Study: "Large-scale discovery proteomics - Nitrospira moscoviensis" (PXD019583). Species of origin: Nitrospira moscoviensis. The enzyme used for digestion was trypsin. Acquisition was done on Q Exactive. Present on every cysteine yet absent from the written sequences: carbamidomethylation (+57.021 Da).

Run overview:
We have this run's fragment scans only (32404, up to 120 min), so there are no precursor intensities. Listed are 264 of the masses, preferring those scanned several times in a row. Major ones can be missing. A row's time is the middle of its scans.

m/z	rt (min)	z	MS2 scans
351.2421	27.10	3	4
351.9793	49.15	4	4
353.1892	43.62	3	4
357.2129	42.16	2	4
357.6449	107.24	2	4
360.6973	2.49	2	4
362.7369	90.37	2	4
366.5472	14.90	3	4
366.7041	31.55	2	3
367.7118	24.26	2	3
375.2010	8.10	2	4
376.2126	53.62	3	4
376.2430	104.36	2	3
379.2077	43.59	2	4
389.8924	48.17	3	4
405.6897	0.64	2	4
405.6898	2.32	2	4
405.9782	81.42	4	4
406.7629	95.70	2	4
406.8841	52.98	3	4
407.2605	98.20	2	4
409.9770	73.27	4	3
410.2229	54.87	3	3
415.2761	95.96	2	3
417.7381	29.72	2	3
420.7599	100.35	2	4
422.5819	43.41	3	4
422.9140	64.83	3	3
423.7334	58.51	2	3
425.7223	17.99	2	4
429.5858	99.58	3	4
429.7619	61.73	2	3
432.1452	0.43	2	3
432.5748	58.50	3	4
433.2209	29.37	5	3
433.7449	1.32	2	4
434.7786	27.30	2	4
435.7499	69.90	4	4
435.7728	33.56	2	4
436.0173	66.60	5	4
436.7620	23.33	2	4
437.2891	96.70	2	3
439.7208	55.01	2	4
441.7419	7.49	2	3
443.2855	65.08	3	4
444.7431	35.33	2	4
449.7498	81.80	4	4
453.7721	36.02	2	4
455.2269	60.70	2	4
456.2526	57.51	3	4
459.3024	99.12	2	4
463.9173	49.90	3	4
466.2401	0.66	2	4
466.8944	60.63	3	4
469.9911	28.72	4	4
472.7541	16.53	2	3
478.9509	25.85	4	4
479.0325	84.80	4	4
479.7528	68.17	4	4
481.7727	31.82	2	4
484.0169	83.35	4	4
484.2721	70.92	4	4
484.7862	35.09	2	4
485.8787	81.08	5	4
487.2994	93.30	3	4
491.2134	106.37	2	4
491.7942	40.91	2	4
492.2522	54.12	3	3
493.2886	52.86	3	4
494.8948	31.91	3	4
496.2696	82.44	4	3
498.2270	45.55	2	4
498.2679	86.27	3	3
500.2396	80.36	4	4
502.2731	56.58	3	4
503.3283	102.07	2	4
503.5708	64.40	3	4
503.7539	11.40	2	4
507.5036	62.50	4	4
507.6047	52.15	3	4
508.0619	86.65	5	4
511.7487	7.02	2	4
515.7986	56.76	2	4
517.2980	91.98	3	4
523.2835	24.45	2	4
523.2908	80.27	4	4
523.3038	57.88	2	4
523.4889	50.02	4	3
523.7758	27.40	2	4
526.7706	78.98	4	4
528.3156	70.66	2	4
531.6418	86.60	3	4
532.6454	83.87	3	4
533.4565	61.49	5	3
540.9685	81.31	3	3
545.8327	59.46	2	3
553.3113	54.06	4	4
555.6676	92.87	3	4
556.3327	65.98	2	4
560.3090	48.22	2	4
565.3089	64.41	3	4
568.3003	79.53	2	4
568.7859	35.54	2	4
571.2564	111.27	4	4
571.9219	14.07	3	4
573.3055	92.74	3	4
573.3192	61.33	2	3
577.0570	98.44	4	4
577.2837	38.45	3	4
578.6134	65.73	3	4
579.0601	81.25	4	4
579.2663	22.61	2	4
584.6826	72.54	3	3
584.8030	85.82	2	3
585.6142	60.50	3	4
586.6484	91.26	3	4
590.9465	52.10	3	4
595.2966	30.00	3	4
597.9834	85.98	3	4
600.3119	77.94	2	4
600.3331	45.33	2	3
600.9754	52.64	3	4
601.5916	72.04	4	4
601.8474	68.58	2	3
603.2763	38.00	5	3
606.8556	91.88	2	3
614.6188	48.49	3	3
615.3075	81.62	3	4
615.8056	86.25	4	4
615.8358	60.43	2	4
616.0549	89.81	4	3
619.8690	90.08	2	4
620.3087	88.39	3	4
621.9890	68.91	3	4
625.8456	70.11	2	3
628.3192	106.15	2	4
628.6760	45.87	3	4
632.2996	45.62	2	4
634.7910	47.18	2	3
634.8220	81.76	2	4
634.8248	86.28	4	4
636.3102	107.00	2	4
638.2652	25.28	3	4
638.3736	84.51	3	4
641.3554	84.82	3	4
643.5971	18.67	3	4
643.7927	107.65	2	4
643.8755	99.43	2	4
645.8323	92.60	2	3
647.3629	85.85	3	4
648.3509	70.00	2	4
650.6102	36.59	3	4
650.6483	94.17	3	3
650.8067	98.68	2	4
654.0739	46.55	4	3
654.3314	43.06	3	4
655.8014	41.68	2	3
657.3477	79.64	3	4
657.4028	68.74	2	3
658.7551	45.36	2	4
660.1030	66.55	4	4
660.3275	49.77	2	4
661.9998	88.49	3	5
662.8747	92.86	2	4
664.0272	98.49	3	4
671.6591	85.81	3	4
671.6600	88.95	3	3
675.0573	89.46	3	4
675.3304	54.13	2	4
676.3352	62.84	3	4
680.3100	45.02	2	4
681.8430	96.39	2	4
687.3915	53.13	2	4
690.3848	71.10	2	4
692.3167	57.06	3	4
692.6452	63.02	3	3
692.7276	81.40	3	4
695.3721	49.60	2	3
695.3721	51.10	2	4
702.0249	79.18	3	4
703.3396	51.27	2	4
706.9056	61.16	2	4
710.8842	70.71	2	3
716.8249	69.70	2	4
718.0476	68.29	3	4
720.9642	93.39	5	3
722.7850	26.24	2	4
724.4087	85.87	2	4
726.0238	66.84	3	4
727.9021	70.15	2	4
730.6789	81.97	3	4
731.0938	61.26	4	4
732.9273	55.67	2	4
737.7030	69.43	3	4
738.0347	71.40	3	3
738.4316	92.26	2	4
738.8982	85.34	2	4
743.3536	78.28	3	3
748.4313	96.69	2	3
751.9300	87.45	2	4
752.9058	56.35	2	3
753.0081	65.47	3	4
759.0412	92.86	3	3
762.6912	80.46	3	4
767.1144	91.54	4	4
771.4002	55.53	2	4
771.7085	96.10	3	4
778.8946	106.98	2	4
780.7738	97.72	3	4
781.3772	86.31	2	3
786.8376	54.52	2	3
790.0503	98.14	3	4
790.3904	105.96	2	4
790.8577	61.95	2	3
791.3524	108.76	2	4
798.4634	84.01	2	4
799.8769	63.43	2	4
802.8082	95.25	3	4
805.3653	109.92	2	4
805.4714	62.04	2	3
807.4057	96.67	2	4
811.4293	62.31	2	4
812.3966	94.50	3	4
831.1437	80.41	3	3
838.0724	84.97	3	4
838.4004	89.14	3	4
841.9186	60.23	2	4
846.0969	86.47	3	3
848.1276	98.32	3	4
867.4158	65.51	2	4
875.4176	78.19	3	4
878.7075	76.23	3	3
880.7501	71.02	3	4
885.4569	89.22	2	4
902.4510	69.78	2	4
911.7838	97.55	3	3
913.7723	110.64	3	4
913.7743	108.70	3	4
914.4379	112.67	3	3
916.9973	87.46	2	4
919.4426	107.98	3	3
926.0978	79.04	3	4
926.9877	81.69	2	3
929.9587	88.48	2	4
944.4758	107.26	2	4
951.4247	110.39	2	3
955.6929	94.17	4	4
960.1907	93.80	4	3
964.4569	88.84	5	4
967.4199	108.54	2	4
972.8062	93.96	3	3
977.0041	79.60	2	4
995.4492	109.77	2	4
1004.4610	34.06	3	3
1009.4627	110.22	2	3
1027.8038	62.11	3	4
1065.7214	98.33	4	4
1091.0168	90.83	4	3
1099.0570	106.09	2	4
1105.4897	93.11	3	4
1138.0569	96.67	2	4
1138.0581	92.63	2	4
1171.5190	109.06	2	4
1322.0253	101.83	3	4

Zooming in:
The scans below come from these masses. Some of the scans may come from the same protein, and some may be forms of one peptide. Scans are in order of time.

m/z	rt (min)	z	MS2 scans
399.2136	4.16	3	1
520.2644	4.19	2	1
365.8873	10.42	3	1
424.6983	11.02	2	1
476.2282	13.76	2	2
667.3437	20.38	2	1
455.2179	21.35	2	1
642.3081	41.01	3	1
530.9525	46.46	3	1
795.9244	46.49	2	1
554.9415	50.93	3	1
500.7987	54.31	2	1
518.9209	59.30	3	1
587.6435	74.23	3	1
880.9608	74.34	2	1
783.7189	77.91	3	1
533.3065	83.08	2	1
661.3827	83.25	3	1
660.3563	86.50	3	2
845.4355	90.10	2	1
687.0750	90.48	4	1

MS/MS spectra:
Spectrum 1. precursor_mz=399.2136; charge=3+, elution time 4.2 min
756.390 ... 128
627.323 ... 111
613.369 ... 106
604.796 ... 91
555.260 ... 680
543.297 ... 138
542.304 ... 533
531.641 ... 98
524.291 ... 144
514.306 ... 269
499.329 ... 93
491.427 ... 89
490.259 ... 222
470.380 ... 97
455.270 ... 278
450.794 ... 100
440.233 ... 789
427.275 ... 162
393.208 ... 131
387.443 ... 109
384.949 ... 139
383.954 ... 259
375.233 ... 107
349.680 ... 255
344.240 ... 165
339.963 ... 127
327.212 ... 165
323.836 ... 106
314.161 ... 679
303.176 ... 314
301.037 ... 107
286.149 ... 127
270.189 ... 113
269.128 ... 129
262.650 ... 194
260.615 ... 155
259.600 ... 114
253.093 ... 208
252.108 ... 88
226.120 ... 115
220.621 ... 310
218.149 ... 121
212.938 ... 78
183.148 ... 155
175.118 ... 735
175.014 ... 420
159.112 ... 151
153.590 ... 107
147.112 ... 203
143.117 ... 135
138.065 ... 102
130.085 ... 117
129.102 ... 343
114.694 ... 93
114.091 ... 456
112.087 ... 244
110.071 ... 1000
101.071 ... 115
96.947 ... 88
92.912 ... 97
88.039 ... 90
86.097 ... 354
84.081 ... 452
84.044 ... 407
Top hit: RIGQSVDHQR - 99%
From: Ribonuclease G (rng, A0A0K2G8M1)
What each peak is: 175.118 = y1+, 303.176 = y2+, 440.233 = y3+, 220.621 = y3++, 555.260 = y4+, 270.189 = b2+, 327.212 = b3+, 455.270 = b4+, 542.304 = b5+, 756.390 = b7+, 286.149 = y2-NH3+, 269.128 = y4-H2O++, 524.291 = b5-H2O+, 262.650 = b5-H2O++, 427.275 = a4+, 514.306 = a5+, 393.208 = precursor-H2O+++, 253.093 = internal DH, 84.044 = imm. Q-NH3, 86.097 = imm. L/I, 88.039 = imm. D, 101.071 = imm. Q, 110.071 = imm. H, 112.087 = imm. R-NH3

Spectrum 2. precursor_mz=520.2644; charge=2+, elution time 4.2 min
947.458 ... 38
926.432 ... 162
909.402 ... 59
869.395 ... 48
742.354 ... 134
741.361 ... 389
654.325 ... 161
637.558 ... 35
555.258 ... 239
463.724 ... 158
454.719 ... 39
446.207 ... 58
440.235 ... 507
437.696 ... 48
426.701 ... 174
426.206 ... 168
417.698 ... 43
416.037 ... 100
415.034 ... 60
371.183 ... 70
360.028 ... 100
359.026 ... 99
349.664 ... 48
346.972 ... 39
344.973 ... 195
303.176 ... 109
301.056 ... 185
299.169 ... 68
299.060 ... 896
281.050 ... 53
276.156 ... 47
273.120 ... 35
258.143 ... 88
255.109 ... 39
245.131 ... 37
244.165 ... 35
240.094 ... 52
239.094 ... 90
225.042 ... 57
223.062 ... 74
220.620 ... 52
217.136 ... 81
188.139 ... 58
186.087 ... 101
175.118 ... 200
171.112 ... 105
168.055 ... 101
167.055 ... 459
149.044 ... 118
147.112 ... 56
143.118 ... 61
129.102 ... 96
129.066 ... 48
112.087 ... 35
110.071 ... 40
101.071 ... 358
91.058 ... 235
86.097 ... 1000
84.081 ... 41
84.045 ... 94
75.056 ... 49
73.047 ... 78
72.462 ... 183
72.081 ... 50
Relative to scan 1, the neutral mass is about 156.10 Da lighter. Shared peaks include that scan's y1+, y2+, y3+ and y4+. Moved by the same mass: that scan's b3+ to 171.112 (b2+ here), b4+ to 299.169 (b3+ here).
Top hit: IGQSVDHQR - 99%
From: Ribonuclease G (rng, A0A0K2G8M1)
What each peak is: 175.118 = y1+, 303.176 = y2+, 440.235 = y3+, 555.258 = y4+, 654.325 = y5+, 741.361 = y6+, 371.183 = y6++, 926.432 = y8+, 463.724 = y8++, 171.112 = b2+, 299.169 = b3+, 426.206 = y7-H2O++, 426.701 = y7-NH3++, 909.402 = y8-NH3+, 454.719 = y8-H2O++, 143.118 = a2+, 186.087 = internal GQ, 255.109 = internal GQS-H2O, 273.120 = internal GQS, 72.081 = imm. V, 84.045 = imm. Q-NH3, 86.097 = imm. L/I, 101.071 = imm. Q, 110.071 = imm. H, 112.087 = imm. R-NH3

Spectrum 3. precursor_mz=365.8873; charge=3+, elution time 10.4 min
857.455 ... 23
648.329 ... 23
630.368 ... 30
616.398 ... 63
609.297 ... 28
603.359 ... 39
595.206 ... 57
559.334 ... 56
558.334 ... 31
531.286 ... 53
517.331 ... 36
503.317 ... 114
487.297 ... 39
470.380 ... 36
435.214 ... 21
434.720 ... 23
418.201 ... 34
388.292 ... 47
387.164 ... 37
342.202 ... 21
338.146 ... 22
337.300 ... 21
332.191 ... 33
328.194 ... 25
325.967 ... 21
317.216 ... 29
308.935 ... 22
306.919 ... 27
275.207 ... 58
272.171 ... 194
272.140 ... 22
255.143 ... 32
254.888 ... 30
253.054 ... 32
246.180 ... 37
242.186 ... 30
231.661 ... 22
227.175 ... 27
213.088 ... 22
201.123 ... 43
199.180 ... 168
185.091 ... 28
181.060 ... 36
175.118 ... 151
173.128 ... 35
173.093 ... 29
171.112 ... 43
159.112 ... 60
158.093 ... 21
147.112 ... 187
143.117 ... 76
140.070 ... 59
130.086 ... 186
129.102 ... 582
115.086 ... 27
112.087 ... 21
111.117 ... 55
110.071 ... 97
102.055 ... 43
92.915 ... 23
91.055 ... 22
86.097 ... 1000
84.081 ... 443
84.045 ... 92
Top hit: LKAEHSLAVK - 99%
From: Phosphoheptose isomerase (gmhA, A0A088ND31)
What each peak is: 147.112 = y1+, 246.180 = y2+, 317.216 = y3+, 159.112 = y3++, 517.331 = y5+, 328.194 = y9+++, 242.186 = b2+, 129.102 = y1-H2O+, 130.086 = y1-NH3+, 338.146 = internal AEH, 84.045 = imm. E-H2O, 84.081 = imm. K-NH3, 86.097 = imm. L/I, 102.055 = imm. E, 110.071 = imm. H

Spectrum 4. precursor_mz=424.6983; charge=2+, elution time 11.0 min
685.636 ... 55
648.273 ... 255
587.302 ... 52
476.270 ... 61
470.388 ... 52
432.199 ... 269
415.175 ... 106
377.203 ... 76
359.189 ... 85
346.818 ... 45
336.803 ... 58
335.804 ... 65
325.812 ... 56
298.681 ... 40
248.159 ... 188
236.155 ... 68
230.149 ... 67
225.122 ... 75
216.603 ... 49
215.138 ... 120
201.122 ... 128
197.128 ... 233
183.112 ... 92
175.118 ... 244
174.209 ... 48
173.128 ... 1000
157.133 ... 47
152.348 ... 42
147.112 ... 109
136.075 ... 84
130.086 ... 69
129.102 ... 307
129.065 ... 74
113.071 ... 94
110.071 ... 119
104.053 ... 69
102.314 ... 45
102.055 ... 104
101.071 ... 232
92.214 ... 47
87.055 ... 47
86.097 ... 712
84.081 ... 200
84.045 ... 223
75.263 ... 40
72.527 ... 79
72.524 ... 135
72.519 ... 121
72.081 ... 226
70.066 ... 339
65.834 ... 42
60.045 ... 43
Top hit: SLSEPCR - 90%
From: Ribonuclease G (rng, A0A0K2G8M1)
What each peak is: 175.118 = y1+, 432.199 = y3+, 648.273 = y5+, 201.122 = b2+, 415.175 = y3-NH3+, 183.112 = b2-H2O+, 60.045 = a1+, 173.128 = a2+, 70.066 = imm. P, 84.045 = imm. E-H2O, 86.097 = imm. L/I, 102.055 = imm. E

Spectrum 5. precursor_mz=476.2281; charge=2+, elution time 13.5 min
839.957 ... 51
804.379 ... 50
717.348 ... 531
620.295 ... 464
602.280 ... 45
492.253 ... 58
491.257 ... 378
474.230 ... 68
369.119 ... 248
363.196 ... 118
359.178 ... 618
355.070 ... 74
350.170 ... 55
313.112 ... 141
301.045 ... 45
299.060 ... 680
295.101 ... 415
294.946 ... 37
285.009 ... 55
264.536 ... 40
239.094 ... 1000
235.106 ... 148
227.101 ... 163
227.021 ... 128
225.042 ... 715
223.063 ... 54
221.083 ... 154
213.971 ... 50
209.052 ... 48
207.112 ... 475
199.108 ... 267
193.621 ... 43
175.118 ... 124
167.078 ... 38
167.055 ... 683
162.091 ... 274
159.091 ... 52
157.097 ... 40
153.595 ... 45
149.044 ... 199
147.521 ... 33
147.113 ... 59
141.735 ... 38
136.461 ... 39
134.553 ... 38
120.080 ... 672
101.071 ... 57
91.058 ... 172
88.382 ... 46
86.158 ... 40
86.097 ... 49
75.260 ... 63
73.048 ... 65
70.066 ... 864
Top hit: FSPEQTSR - 99%
From: Ribonuclease G (rng, A0A0K2G8M1)
What each peak is: 175.118 = y1+, 363.196 = y3+, 491.257 = y4+, 620.295 = y5+, 717.348 = y6+, 359.178 = y6++, 804.379 = y7+, 235.106 = b2+, 474.230 = y4-NH3+, 602.280 = y5-H2O+, 350.170 = y6-H2O++, 207.112 = a2+, 199.108 = internal PE-CO, 227.101 = internal PE, 70.066 = imm. P, 101.071 = imm. Q, 120.080 = imm. F

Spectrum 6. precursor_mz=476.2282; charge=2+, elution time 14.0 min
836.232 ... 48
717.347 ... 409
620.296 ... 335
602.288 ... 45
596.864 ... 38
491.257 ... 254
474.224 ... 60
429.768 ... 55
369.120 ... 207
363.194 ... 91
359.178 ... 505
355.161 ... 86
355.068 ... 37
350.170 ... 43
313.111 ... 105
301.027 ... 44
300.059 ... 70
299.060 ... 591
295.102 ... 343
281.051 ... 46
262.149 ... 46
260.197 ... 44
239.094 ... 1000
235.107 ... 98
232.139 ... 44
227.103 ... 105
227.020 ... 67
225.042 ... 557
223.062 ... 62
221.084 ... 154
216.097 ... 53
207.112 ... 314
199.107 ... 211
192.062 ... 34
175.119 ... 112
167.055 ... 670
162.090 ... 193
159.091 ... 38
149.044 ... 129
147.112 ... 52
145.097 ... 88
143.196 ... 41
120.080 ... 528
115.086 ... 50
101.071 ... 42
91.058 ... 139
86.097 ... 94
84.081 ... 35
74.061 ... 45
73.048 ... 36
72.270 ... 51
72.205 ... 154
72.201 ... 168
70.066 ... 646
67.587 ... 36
The same precursor as scan 5 and at about the same time. Shared peaks include scan 5's b2+, y1+, y3+, y4+, y5+, y6+ and y6++.
Top hit: FSPEQTSR - 99%
From: Ribonuclease G (rng, A0A0K2G8M1)
What each peak is: 175.119 = y1+, 262.149 = y2+, 363.194 = y3+, 491.257 = y4+, 620.296 = y5+, 717.347 = y6+, 359.178 = y6++, 235.107 = b2+, 474.224 = y4-NH3+, 602.288 = y5-H2O+, 350.170 = y6-H2O++, 207.112 = a2+, 355.161 = internal PEQ, 70.066 = imm. P, 74.061 = imm. T, 101.071 = imm. Q, 120.080 = imm. F

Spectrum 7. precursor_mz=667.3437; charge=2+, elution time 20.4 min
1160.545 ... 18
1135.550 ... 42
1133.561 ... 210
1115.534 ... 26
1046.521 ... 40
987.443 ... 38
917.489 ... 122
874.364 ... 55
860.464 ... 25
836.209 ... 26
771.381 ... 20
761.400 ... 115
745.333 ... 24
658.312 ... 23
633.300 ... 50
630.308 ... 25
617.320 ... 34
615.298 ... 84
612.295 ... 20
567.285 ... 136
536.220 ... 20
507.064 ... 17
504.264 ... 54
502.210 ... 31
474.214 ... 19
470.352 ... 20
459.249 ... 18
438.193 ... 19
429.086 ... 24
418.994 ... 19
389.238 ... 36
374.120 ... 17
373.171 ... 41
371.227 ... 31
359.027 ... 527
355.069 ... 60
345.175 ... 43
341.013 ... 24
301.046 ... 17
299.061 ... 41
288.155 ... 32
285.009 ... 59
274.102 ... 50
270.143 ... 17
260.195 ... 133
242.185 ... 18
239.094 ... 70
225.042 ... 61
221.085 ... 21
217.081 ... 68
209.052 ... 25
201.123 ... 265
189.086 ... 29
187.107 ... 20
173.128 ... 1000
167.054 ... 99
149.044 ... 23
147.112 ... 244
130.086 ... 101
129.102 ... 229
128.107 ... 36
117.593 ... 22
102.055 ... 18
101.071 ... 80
Top hit: TVSEGVKEDELK - 99%
From: Ribonuclease G (rng, A0A0K2G8M1)
What each peak is: 147.112 = y1+, 260.195 = y2+, 389.238 = y3+, 504.264 = y4+, 633.300 = y5+, 761.400 = y6+, 860.464 = y7+, 917.489 = y8+, 459.249 = y8++, 1046.521 = y9+, 1133.561 = y10+, 567.285 = y10++, 201.123 = b2+, 288.155 = b3+, 474.214 = b5+, 129.102 = y1-H2O+, 130.086 = y1-NH3+, 242.185 = y2-H2O+, 371.227 = y3-H2O+, 615.298 = y5-H2O+, 270.143 = b3-H2O+, 173.128 = a2+, 187.107 = internal VS, 189.086 = internal SE-CO, 217.081 = internal SE, 274.102 = internal SEG, 373.171 = internal KED, 374.120 = internal EDE, 502.210 = internal KEDE, 102.055 = imm. E

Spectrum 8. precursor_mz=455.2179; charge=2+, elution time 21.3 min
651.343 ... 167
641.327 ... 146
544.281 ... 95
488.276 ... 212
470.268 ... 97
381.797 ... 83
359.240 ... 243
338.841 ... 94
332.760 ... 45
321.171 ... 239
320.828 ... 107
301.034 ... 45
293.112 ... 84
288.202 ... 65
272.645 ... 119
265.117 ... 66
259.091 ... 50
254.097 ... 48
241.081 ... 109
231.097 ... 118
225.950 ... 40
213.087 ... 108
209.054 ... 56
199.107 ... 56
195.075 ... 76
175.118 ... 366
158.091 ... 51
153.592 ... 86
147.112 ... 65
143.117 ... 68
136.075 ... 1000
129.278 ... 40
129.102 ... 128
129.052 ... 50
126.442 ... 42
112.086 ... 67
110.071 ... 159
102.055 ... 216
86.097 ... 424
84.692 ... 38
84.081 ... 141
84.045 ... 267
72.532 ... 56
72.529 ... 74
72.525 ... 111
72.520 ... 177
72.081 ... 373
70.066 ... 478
Top hit: EEYEAIR - 99%
From: Ribonuclease G (rng, A0A0K2G8M1)
What each peak is: 175.118 = y1+, 288.202 = y2+, 359.240 = y3+, 488.276 = y4+, 651.343 = y5+, 259.091 = b2+, 158.091 = y1-NH3+, 470.268 = y4-H2O+, 241.081 = b2-H2O+, 102.055 = a1+, 231.097 = a2+, 265.117 = internal EY-CO, 293.112 = internal EY, 84.045 = imm. E-H2O, 86.097 = imm. L/I, 112.086 = imm. R-NH3, 136.075 = imm. Y

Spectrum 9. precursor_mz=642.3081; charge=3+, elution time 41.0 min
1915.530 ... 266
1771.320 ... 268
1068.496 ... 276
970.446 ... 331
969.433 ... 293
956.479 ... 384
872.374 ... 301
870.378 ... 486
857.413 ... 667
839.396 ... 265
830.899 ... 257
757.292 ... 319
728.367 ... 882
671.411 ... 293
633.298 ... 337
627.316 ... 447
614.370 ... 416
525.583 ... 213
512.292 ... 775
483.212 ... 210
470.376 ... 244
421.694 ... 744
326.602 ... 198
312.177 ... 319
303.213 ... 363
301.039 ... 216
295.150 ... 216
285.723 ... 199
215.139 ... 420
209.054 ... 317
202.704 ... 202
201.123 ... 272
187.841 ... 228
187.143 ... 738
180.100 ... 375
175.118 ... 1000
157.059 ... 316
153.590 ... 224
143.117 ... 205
Top hit: SSAVDHCLVVETDSIHR - 99%
From: Phosphoheptose isomerase (gmhA, A0A088ND31)
What each peak is: 175.118 = y1+, 312.177 = y2+, 512.292 = y4+, 627.316 = y5+, 728.367 = y6+, 857.413 = y7+, 956.479 = y8+, 757.292 = b7+, 870.378 = b8+, 969.433 = b9+, 295.150 = y2-NH3+, 839.396 = y7-H2O+, 157.059 = b2-H2O+, 201.123 = internal SI

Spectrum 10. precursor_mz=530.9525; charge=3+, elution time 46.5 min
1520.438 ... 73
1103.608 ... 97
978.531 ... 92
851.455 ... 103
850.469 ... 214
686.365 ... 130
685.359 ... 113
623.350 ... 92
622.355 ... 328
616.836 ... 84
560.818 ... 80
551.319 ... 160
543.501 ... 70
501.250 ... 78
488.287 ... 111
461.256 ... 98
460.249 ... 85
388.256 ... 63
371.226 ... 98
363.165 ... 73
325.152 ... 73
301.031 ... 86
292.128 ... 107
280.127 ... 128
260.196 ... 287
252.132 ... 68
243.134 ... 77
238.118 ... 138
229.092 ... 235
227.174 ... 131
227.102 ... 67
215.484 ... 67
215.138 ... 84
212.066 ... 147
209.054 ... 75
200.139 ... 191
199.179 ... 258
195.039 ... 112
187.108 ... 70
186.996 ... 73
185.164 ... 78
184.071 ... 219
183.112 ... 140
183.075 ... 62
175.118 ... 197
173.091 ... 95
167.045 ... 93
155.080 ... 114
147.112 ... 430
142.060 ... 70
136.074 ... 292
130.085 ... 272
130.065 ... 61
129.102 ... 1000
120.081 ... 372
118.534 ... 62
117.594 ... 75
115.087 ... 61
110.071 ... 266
Top hit: NNLEAAKEVAYQIK - 99%
From: Ribonuclease G (rng, A0A0K2G8M1)
What each peak is: 147.112 = y1+, 260.196 = y2+, 388.256 = y3+, 551.319 = y4+, 622.355 = y5+, 850.469 = y7+, 560.818 = y10++, 229.092 = b2+, 129.102 = y1-H2O+, 130.085 = y1-NH3+, 371.226 = y3-NH3+, 1103.608 = y10-NH3+, 616.836 = y11-NH3++, 212.066 = b2-NH3+, 325.152 = b3-NH3+, 363.165 = internal AYQ, 136.074 = imm. Y

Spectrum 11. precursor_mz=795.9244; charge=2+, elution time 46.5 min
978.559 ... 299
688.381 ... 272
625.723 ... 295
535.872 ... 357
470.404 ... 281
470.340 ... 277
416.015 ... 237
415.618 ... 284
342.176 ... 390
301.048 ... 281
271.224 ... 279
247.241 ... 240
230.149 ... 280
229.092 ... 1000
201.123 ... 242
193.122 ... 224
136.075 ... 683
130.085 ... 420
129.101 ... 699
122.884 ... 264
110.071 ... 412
Top hit: NNLEAAKEVAYQIK - 60%
From: Ribonuclease G (rng, A0A0K2G8M1), if the peptide is right
What each peak is: 978.559 = y8+, 229.092 = b2+, 342.176 = b3+, 129.101 = y1-H2O+, 130.085 = y1-NH3+, 136.075 = imm. Y

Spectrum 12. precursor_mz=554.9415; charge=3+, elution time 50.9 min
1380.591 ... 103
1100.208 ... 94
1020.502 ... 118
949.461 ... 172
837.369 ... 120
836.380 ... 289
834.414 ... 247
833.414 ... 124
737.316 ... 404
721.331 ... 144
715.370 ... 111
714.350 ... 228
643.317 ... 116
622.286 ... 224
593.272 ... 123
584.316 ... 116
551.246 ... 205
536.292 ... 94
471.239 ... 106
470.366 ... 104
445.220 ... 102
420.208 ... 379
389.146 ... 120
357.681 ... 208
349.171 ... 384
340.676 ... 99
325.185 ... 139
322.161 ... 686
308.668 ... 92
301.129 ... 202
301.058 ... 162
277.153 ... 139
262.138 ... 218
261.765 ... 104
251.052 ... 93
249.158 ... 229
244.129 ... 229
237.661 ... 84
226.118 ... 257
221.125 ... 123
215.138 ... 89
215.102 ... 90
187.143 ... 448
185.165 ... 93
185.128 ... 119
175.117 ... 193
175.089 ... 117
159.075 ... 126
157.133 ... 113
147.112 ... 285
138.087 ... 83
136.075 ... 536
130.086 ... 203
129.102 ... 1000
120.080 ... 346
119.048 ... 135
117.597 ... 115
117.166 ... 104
Top hit: DKVYHALVDAMASDK - 99%
From: Ribonuclease G (rng, A0A0K2G8M1)
What each peak is: 147.112 = y1+, 262.138 = y2+, 349.171 = y3+, 175.089 = y3++, 420.208 = y4+, 551.246 = y5+, 622.286 = y6+, 737.316 = y7+, 836.380 = y8+, 949.461 = y9+, 1020.502 = y10+, 244.129 = b2+, 643.317 = b5+, 322.161 = b5++, 714.350 = b6+, 357.681 = b6++, 129.102 = y1-H2O+, 130.086 = y1-NH3+, 226.118 = b2-H2O+, 325.185 = b3-H2O+, 157.133 = internal AL-CO, 159.075 = internal AS, 185.128 = internal AL, 215.102 = internal VD, 301.129 = internal YH, 389.146 = internal DAMA, 136.075 = imm. Y

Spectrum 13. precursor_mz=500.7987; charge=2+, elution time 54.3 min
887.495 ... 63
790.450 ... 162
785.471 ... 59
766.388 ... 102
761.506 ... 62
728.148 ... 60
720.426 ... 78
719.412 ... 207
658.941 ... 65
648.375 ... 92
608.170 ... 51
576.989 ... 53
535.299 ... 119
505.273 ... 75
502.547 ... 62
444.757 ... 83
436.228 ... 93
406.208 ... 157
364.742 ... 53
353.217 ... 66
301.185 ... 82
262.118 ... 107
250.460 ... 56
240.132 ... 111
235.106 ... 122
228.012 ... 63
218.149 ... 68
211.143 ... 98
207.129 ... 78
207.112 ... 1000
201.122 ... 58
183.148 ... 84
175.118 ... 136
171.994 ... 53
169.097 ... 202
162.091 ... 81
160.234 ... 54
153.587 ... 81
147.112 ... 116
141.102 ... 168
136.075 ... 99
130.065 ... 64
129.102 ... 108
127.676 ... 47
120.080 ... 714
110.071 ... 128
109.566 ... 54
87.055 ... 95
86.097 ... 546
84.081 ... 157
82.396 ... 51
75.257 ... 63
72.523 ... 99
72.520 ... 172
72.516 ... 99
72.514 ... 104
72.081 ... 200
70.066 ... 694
Top hit: LPAALVFNR - 99%
From: Vitamin B12-dependent ribonucleotide reductase (nrdZ, A0A0K2GB93)
What each peak is: 175.118 = y1+, 436.228 = y3+, 535.299 = y4+, 648.375 = y5+, 719.412 = y6+, 790.450 = y7+, 887.495 = y8+, 211.143 = b2+, 353.217 = b4+, 183.148 = a2+, 141.102 = internal PA-CO, 169.097 = internal PA, 240.132 = internal PAA, 262.118 = internal FN, 70.066 = imm. P, 72.081 = imm. V, 86.097 = imm. L/I, 87.055 = imm. N, 120.080 = imm. F

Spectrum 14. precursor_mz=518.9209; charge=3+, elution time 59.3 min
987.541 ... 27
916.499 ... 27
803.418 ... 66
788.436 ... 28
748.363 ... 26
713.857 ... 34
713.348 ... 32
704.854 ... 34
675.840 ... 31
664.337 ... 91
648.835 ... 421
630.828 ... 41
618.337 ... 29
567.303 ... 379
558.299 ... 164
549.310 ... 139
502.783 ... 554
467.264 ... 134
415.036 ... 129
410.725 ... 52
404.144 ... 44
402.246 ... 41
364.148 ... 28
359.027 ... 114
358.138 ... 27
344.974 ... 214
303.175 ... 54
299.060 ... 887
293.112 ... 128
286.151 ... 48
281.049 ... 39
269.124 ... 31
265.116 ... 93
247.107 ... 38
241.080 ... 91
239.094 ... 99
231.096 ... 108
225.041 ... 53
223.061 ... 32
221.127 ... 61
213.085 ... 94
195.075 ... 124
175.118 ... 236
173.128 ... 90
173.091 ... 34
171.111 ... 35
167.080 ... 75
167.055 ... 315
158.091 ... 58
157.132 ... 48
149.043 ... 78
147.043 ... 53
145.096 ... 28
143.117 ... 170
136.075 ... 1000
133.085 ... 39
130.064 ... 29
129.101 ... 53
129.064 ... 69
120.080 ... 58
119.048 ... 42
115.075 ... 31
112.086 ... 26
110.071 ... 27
Top hit: EEYEAIRDFVQR - 99%
From: Ribonuclease G (rng, A0A0K2G8M1)
What each peak is: 175.118 = y1+, 303.175 = y2+, 402.246 = y3+, 549.310 = y4+, 664.337 = y5+, 410.725 = y6++, 467.264 = y7++, 502.783 = y8++, 567.303 = y9++, 648.835 = y10++, 713.348 = y11++, 158.091 = y1-NH3+, 286.151 = y2-NH3+, 803.418 = y6-NH3+, 916.499 = y7-NH3+, 558.299 = y9-H2O++, 241.080 = b2-H2O+, 404.144 = b3-H2O+, 231.096 = a2+, 265.116 = internal EY-CO, 293.112 = internal EY, 364.148 = internal YEA, 112.086 = imm. R-NH3, 120.080 = imm. F, 136.075 = imm. Y

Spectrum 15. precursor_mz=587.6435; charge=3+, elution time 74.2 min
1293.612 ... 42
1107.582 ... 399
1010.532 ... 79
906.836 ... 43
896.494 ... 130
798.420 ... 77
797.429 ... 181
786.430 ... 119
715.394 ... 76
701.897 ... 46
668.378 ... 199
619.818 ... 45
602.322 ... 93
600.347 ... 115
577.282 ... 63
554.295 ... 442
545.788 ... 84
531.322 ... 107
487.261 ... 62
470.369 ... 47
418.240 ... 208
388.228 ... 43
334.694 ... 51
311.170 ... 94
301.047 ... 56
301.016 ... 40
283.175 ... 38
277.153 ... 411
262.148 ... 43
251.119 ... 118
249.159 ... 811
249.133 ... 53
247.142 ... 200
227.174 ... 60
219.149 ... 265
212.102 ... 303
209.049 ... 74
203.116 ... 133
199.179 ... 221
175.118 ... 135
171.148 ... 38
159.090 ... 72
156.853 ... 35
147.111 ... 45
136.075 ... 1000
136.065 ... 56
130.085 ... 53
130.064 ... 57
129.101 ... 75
Top hit: YLVFMPNVEHIGVSR - 99%
From: Ribonuclease G (rng, A0A0K2G8M1)
What each peak is: 175.118 = y1+, 262.148 = y2+, 418.240 = y4+, 531.322 = y5+, 668.378 = y6+, 334.694 = y6++, 797.429 = y7+, 896.494 = y8+, 1010.532 = y9+, 1107.582 = y10+, 554.295 = y10++, 619.818 = y11++, 277.153 = b2+, 545.788 = y10-NH3++, 249.159 = a2+, 212.102 = internal PN, 219.149 = internal VF-CO, 247.142 = internal VF, 311.170 = internal PNV, 136.075 = imm. Y

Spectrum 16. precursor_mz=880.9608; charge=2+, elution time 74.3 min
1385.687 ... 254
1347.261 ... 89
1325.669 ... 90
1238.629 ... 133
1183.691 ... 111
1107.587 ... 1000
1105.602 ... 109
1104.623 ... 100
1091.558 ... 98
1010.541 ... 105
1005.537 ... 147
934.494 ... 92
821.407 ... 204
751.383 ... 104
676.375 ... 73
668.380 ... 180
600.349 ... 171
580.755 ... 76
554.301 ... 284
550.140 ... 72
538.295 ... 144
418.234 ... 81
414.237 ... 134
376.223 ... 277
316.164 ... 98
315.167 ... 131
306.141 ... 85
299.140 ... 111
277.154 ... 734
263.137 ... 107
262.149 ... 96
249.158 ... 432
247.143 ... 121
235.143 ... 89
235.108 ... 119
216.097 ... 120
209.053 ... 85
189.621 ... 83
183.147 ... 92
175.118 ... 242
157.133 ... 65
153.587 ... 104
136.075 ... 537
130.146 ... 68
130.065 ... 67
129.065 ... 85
Same neutral mass as scan 15, at another charge and at about the same time. Recurring here: that scan's b2+, y1+, y2+, y4+, y6+, y9+, y10+ and y10++.
Top hit: YLVFMPNVEHIGVSR - 99%
From: Ribonuclease G (rng, A0A0K2G8M1)
What each peak is: 175.118 = y1+, 262.149 = y2+, 418.234 = y4+, 668.380 = y6+, 1010.541 = y9+, 1107.587 = y10+, 554.301 = y10++, 1238.629 = y11+, 1385.687 = y12+, 277.154 = b2+, 376.223 = b3+, 751.383 = b6+, 1325.669 = b11-H2O+, 249.158 = a2+, 247.143 = internal VF, 136.075 = imm. Y

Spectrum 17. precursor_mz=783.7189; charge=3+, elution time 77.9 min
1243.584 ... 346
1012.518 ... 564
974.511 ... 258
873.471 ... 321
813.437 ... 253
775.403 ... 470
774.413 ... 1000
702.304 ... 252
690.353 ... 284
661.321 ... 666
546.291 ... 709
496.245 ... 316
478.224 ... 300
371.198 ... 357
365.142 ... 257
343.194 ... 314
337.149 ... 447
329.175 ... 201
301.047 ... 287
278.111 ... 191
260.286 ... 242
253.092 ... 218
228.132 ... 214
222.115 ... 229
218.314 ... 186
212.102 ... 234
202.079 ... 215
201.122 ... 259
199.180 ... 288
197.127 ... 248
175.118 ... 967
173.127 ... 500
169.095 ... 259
Top hit: SGGYLVIDHTEAMTVIDVNTGR with an M+1 precursor - 90%
From: Ribonuclease G (rng, A0A0K2G8M1)
What each peak is: 175.118 = y1+, 546.291 = y5+, 661.321 = y6+, 774.413 = y7+, 873.471 = y8+, 974.511 = y9+, 202.079 = b3+, 365.142 = b4+, 478.224 = b5+, 1243.584 = b12+, 337.149 = a4+, 173.127 = internal TV-CO, 201.122 = internal TV, 253.092 = internal DH, 278.111 = internal GGY

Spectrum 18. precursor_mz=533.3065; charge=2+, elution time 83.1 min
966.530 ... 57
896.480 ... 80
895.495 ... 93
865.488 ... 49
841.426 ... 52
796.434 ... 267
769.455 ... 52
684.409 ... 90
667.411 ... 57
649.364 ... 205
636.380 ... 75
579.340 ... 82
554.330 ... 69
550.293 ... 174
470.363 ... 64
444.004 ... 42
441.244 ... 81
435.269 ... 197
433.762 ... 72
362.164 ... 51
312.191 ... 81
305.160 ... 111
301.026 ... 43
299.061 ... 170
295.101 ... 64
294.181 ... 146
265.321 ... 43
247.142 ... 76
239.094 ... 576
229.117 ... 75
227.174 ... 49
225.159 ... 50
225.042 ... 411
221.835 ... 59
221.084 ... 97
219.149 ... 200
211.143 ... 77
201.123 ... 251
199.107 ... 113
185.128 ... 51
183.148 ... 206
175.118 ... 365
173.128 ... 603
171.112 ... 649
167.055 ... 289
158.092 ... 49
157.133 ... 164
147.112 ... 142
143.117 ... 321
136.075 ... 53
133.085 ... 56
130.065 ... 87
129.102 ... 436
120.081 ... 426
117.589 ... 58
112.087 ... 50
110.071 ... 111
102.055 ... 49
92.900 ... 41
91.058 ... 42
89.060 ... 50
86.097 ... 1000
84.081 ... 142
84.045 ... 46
Top hit: VAVFVDLFR - 99%
From: histidine kinase (NITMOv2_2702, A0A0K2GDT8)
What each peak is: 175.118 = y1+, 435.269 = y3+, 550.293 = y4+, 649.364 = y5+, 796.434 = y6+, 895.495 = y7+, 966.530 = y8+, 171.112 = b2+, 158.092 = y1-NH3+, 305.160 = y2-NH3+, 143.117 = a2+, 86.097 = imm. L/I, 112.087 = imm. R-NH3, 120.081 = imm. F

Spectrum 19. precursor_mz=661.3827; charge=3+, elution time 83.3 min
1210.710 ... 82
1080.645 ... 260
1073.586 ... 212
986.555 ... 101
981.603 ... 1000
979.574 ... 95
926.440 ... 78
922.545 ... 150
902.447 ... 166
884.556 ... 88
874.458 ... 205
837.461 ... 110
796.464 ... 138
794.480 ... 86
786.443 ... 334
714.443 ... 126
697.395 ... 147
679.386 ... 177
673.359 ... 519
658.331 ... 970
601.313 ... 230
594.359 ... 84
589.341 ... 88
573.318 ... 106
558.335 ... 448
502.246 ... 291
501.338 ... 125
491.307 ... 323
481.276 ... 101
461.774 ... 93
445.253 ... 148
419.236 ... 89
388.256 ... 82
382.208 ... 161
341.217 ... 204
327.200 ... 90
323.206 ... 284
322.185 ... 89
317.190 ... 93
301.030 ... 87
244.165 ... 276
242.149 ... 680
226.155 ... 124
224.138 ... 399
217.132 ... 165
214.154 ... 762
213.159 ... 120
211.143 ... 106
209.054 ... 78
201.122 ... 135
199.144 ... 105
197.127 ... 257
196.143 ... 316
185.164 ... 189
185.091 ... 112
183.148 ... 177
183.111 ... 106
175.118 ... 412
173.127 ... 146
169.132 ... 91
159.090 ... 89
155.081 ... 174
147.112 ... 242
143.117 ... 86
Top hit: VKNNLQVISSLIDLQAAR - 99%
From: histidine kinase (NITMOv2_2702, A0A0K2GDT8)
What each peak is: 175.118 = y1+, 317.190 = y3+, 445.253 = y4+, 558.335 = y5+, 673.359 = y6+, 786.443 = y7+, 986.555 = y9+, 1073.586 = y10+, 697.395 = b6+, 796.464 = b7+, 211.143 = b2-NH3+, 679.386 = b6-H2O+
Probable co-eluting peptide: QIVPGLNVLAGLK (2+, m/z 661.41): 147.112 = y1+, 242.149 = b2+, 341.217 = b3+, 388.256 = y4+, 501.338 = y5+, 714.443 = y7+, 884.556 = y9+, 981.603 = y10+

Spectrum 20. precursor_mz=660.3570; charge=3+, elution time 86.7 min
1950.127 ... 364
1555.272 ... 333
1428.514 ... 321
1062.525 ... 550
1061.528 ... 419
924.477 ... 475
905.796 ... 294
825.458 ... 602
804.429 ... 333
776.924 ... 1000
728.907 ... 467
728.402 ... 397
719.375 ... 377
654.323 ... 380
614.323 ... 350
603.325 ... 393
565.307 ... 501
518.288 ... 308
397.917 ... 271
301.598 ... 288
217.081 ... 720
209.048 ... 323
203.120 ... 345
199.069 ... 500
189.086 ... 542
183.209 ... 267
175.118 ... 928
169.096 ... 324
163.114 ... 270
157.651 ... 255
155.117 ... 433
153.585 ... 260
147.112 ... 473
Top hit: DTLPPPALLHSDLSLSFR - 90%
From: Ribonuclease G (rng, A0A0K2G8M1)
What each peak is: 175.118 = y1+, 924.477 = y8+, 1061.528 = y9+, 728.402 = y13++, 776.924 = y14++, 825.458 = y15++, 217.081 = b2+, 199.069 = b2-H2O+, 189.086 = a2+, 169.096 = internal PA, 728.907 = y13++ iso1, 1062.525 = y9+ iso1

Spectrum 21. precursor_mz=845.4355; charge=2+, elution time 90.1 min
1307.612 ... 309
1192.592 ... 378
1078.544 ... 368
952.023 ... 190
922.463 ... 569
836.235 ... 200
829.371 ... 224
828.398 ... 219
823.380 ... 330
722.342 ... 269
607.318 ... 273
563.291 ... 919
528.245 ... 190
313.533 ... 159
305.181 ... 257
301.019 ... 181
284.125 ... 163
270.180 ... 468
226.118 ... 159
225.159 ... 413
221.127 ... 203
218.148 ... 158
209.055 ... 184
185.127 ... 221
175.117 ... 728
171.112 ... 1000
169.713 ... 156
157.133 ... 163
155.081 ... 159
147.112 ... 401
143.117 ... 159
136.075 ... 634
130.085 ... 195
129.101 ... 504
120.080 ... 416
Top hit: VAVLDNGVVTDLFGDR - 90%
From: Ribonuclease G (rng, A0A0K2G8M1)
What each peak is: 175.117 = y1+, 607.318 = y5+, 722.342 = y6+, 823.380 = y7+, 922.463 = y8+, 1078.544 = y10+, 1192.592 = y11+, 1307.612 = y12+, 171.112 = b2+, 270.180 = b3+, 143.117 = a2+, 120.080 = imm. F

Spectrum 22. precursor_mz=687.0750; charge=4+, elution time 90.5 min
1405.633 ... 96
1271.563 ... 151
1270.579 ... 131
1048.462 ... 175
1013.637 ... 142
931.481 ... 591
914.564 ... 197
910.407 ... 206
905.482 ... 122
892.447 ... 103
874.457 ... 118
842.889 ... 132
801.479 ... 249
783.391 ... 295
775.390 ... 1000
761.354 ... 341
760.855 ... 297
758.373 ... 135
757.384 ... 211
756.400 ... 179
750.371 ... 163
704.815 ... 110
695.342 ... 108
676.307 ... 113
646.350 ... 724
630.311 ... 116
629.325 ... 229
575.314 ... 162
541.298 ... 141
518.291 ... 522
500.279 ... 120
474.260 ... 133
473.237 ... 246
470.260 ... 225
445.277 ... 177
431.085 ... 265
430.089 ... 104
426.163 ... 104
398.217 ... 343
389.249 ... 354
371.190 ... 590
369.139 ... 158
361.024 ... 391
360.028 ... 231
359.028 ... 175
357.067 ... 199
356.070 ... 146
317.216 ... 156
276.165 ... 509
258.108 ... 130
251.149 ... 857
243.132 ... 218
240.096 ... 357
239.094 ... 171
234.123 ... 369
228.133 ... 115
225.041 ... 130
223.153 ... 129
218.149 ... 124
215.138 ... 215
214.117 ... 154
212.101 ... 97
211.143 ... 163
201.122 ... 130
Top hit: IHFYDKDEPLFDYMGVEQEITR - 99%
From: Ribonuclease G (rng, A0A0K2G8M1)
What each peak is: 276.165 = y2+, 389.249 = y3+, 518.291 = y4+, 646.350 = y5+, 775.390 = y6+, 874.457 = y7+, 931.481 = y8+, 251.149 = b2+, 398.217 = b3+, 676.307 = b5+, 1048.462 = b8+, 760.855 = b12++, 500.279 = y4-H2O+, 629.325 = y5-NH3+, 757.384 = y6-H2O+, 223.153 = a2+, 211.143 = internal PL, 215.138 = internal IT, 240.096 = internal EQ-H2O, 243.132 = internal EI, 258.108 = internal EQ, 371.190 = internal QEI, 426.163 = internal FYD, 473.237 = internal PLFD, 761.354 = b12++ iso1

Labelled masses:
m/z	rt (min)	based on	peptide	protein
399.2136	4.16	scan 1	RIGQSVDHQR	rng
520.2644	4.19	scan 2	IGQSVDHQR	rng
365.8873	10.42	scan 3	LKAEHSLAVK	gmhA
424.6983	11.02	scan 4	SLSEPCR	rng
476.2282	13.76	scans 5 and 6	FSPEQTSR	rng
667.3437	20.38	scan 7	TVSEGVKEDELK	rng
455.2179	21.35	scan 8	EEYEAIR	rng
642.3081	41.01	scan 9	SSAVDHCLVVETDSIHR	gmhA
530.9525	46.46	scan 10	NNLEAAKEVAYQIK	rng
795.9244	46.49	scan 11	NNLEAAKEVAYQIK (uncertain)	rng, if the peptide is right
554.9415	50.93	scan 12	DKVYHALVDAMASDK	rng
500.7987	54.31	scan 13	LPAALVFNR	nrdZ
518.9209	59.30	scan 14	EEYEAIRDFVQR	rng
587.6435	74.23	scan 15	YLVFMPNVEHIGVSR	rng
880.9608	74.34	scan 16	YLVFMPNVEHIGVSR	rng
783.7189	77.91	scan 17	SGGYLVIDHTEAMTVIDVNTGR with an M+1 precursor	rng
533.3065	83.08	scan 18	VAVFVDLFR	histidine kinase (A0A0K2GDT8)
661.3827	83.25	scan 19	VKNNLQVISSLIDLQAAR	histidine kinase (A0A0K2GDT8)
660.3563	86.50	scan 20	DTLPPPALLHSDLSLSFR	rng
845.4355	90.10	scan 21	VAVLDNGVVTDLFGDR	rng
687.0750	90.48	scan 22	IHFYDKDEPLFDYMGVEQEITR	rng

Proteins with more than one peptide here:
- Scans 1, 2, 4, 5, 6, 7, 8, 10, 12, 14, 15, 16, 17, 20, 21 and 22: 14 peptides of Ribonuclease G (rng, A0A0K2G8M1). These scans cover residues 16-31, 142-156, 185-196, 214-231, 250-291, 301-322, 336-349, 371-385, 413-419 and 443-452 of its 502 residues. Scan 11 may belong here too.
- Scans 3 and 9: 2 peptides of Phosphoheptose isomerase (gmhA, A0A088ND31). These scans cover residues 34-43 and 180-196 of its 229 residues.
- Scans 18 and 19: 2 peptides of histidine kinase (NITMOv2_2702, A0A0K2GDT8). These scans cover residues 119-127 and 168-185 of its 378 residues.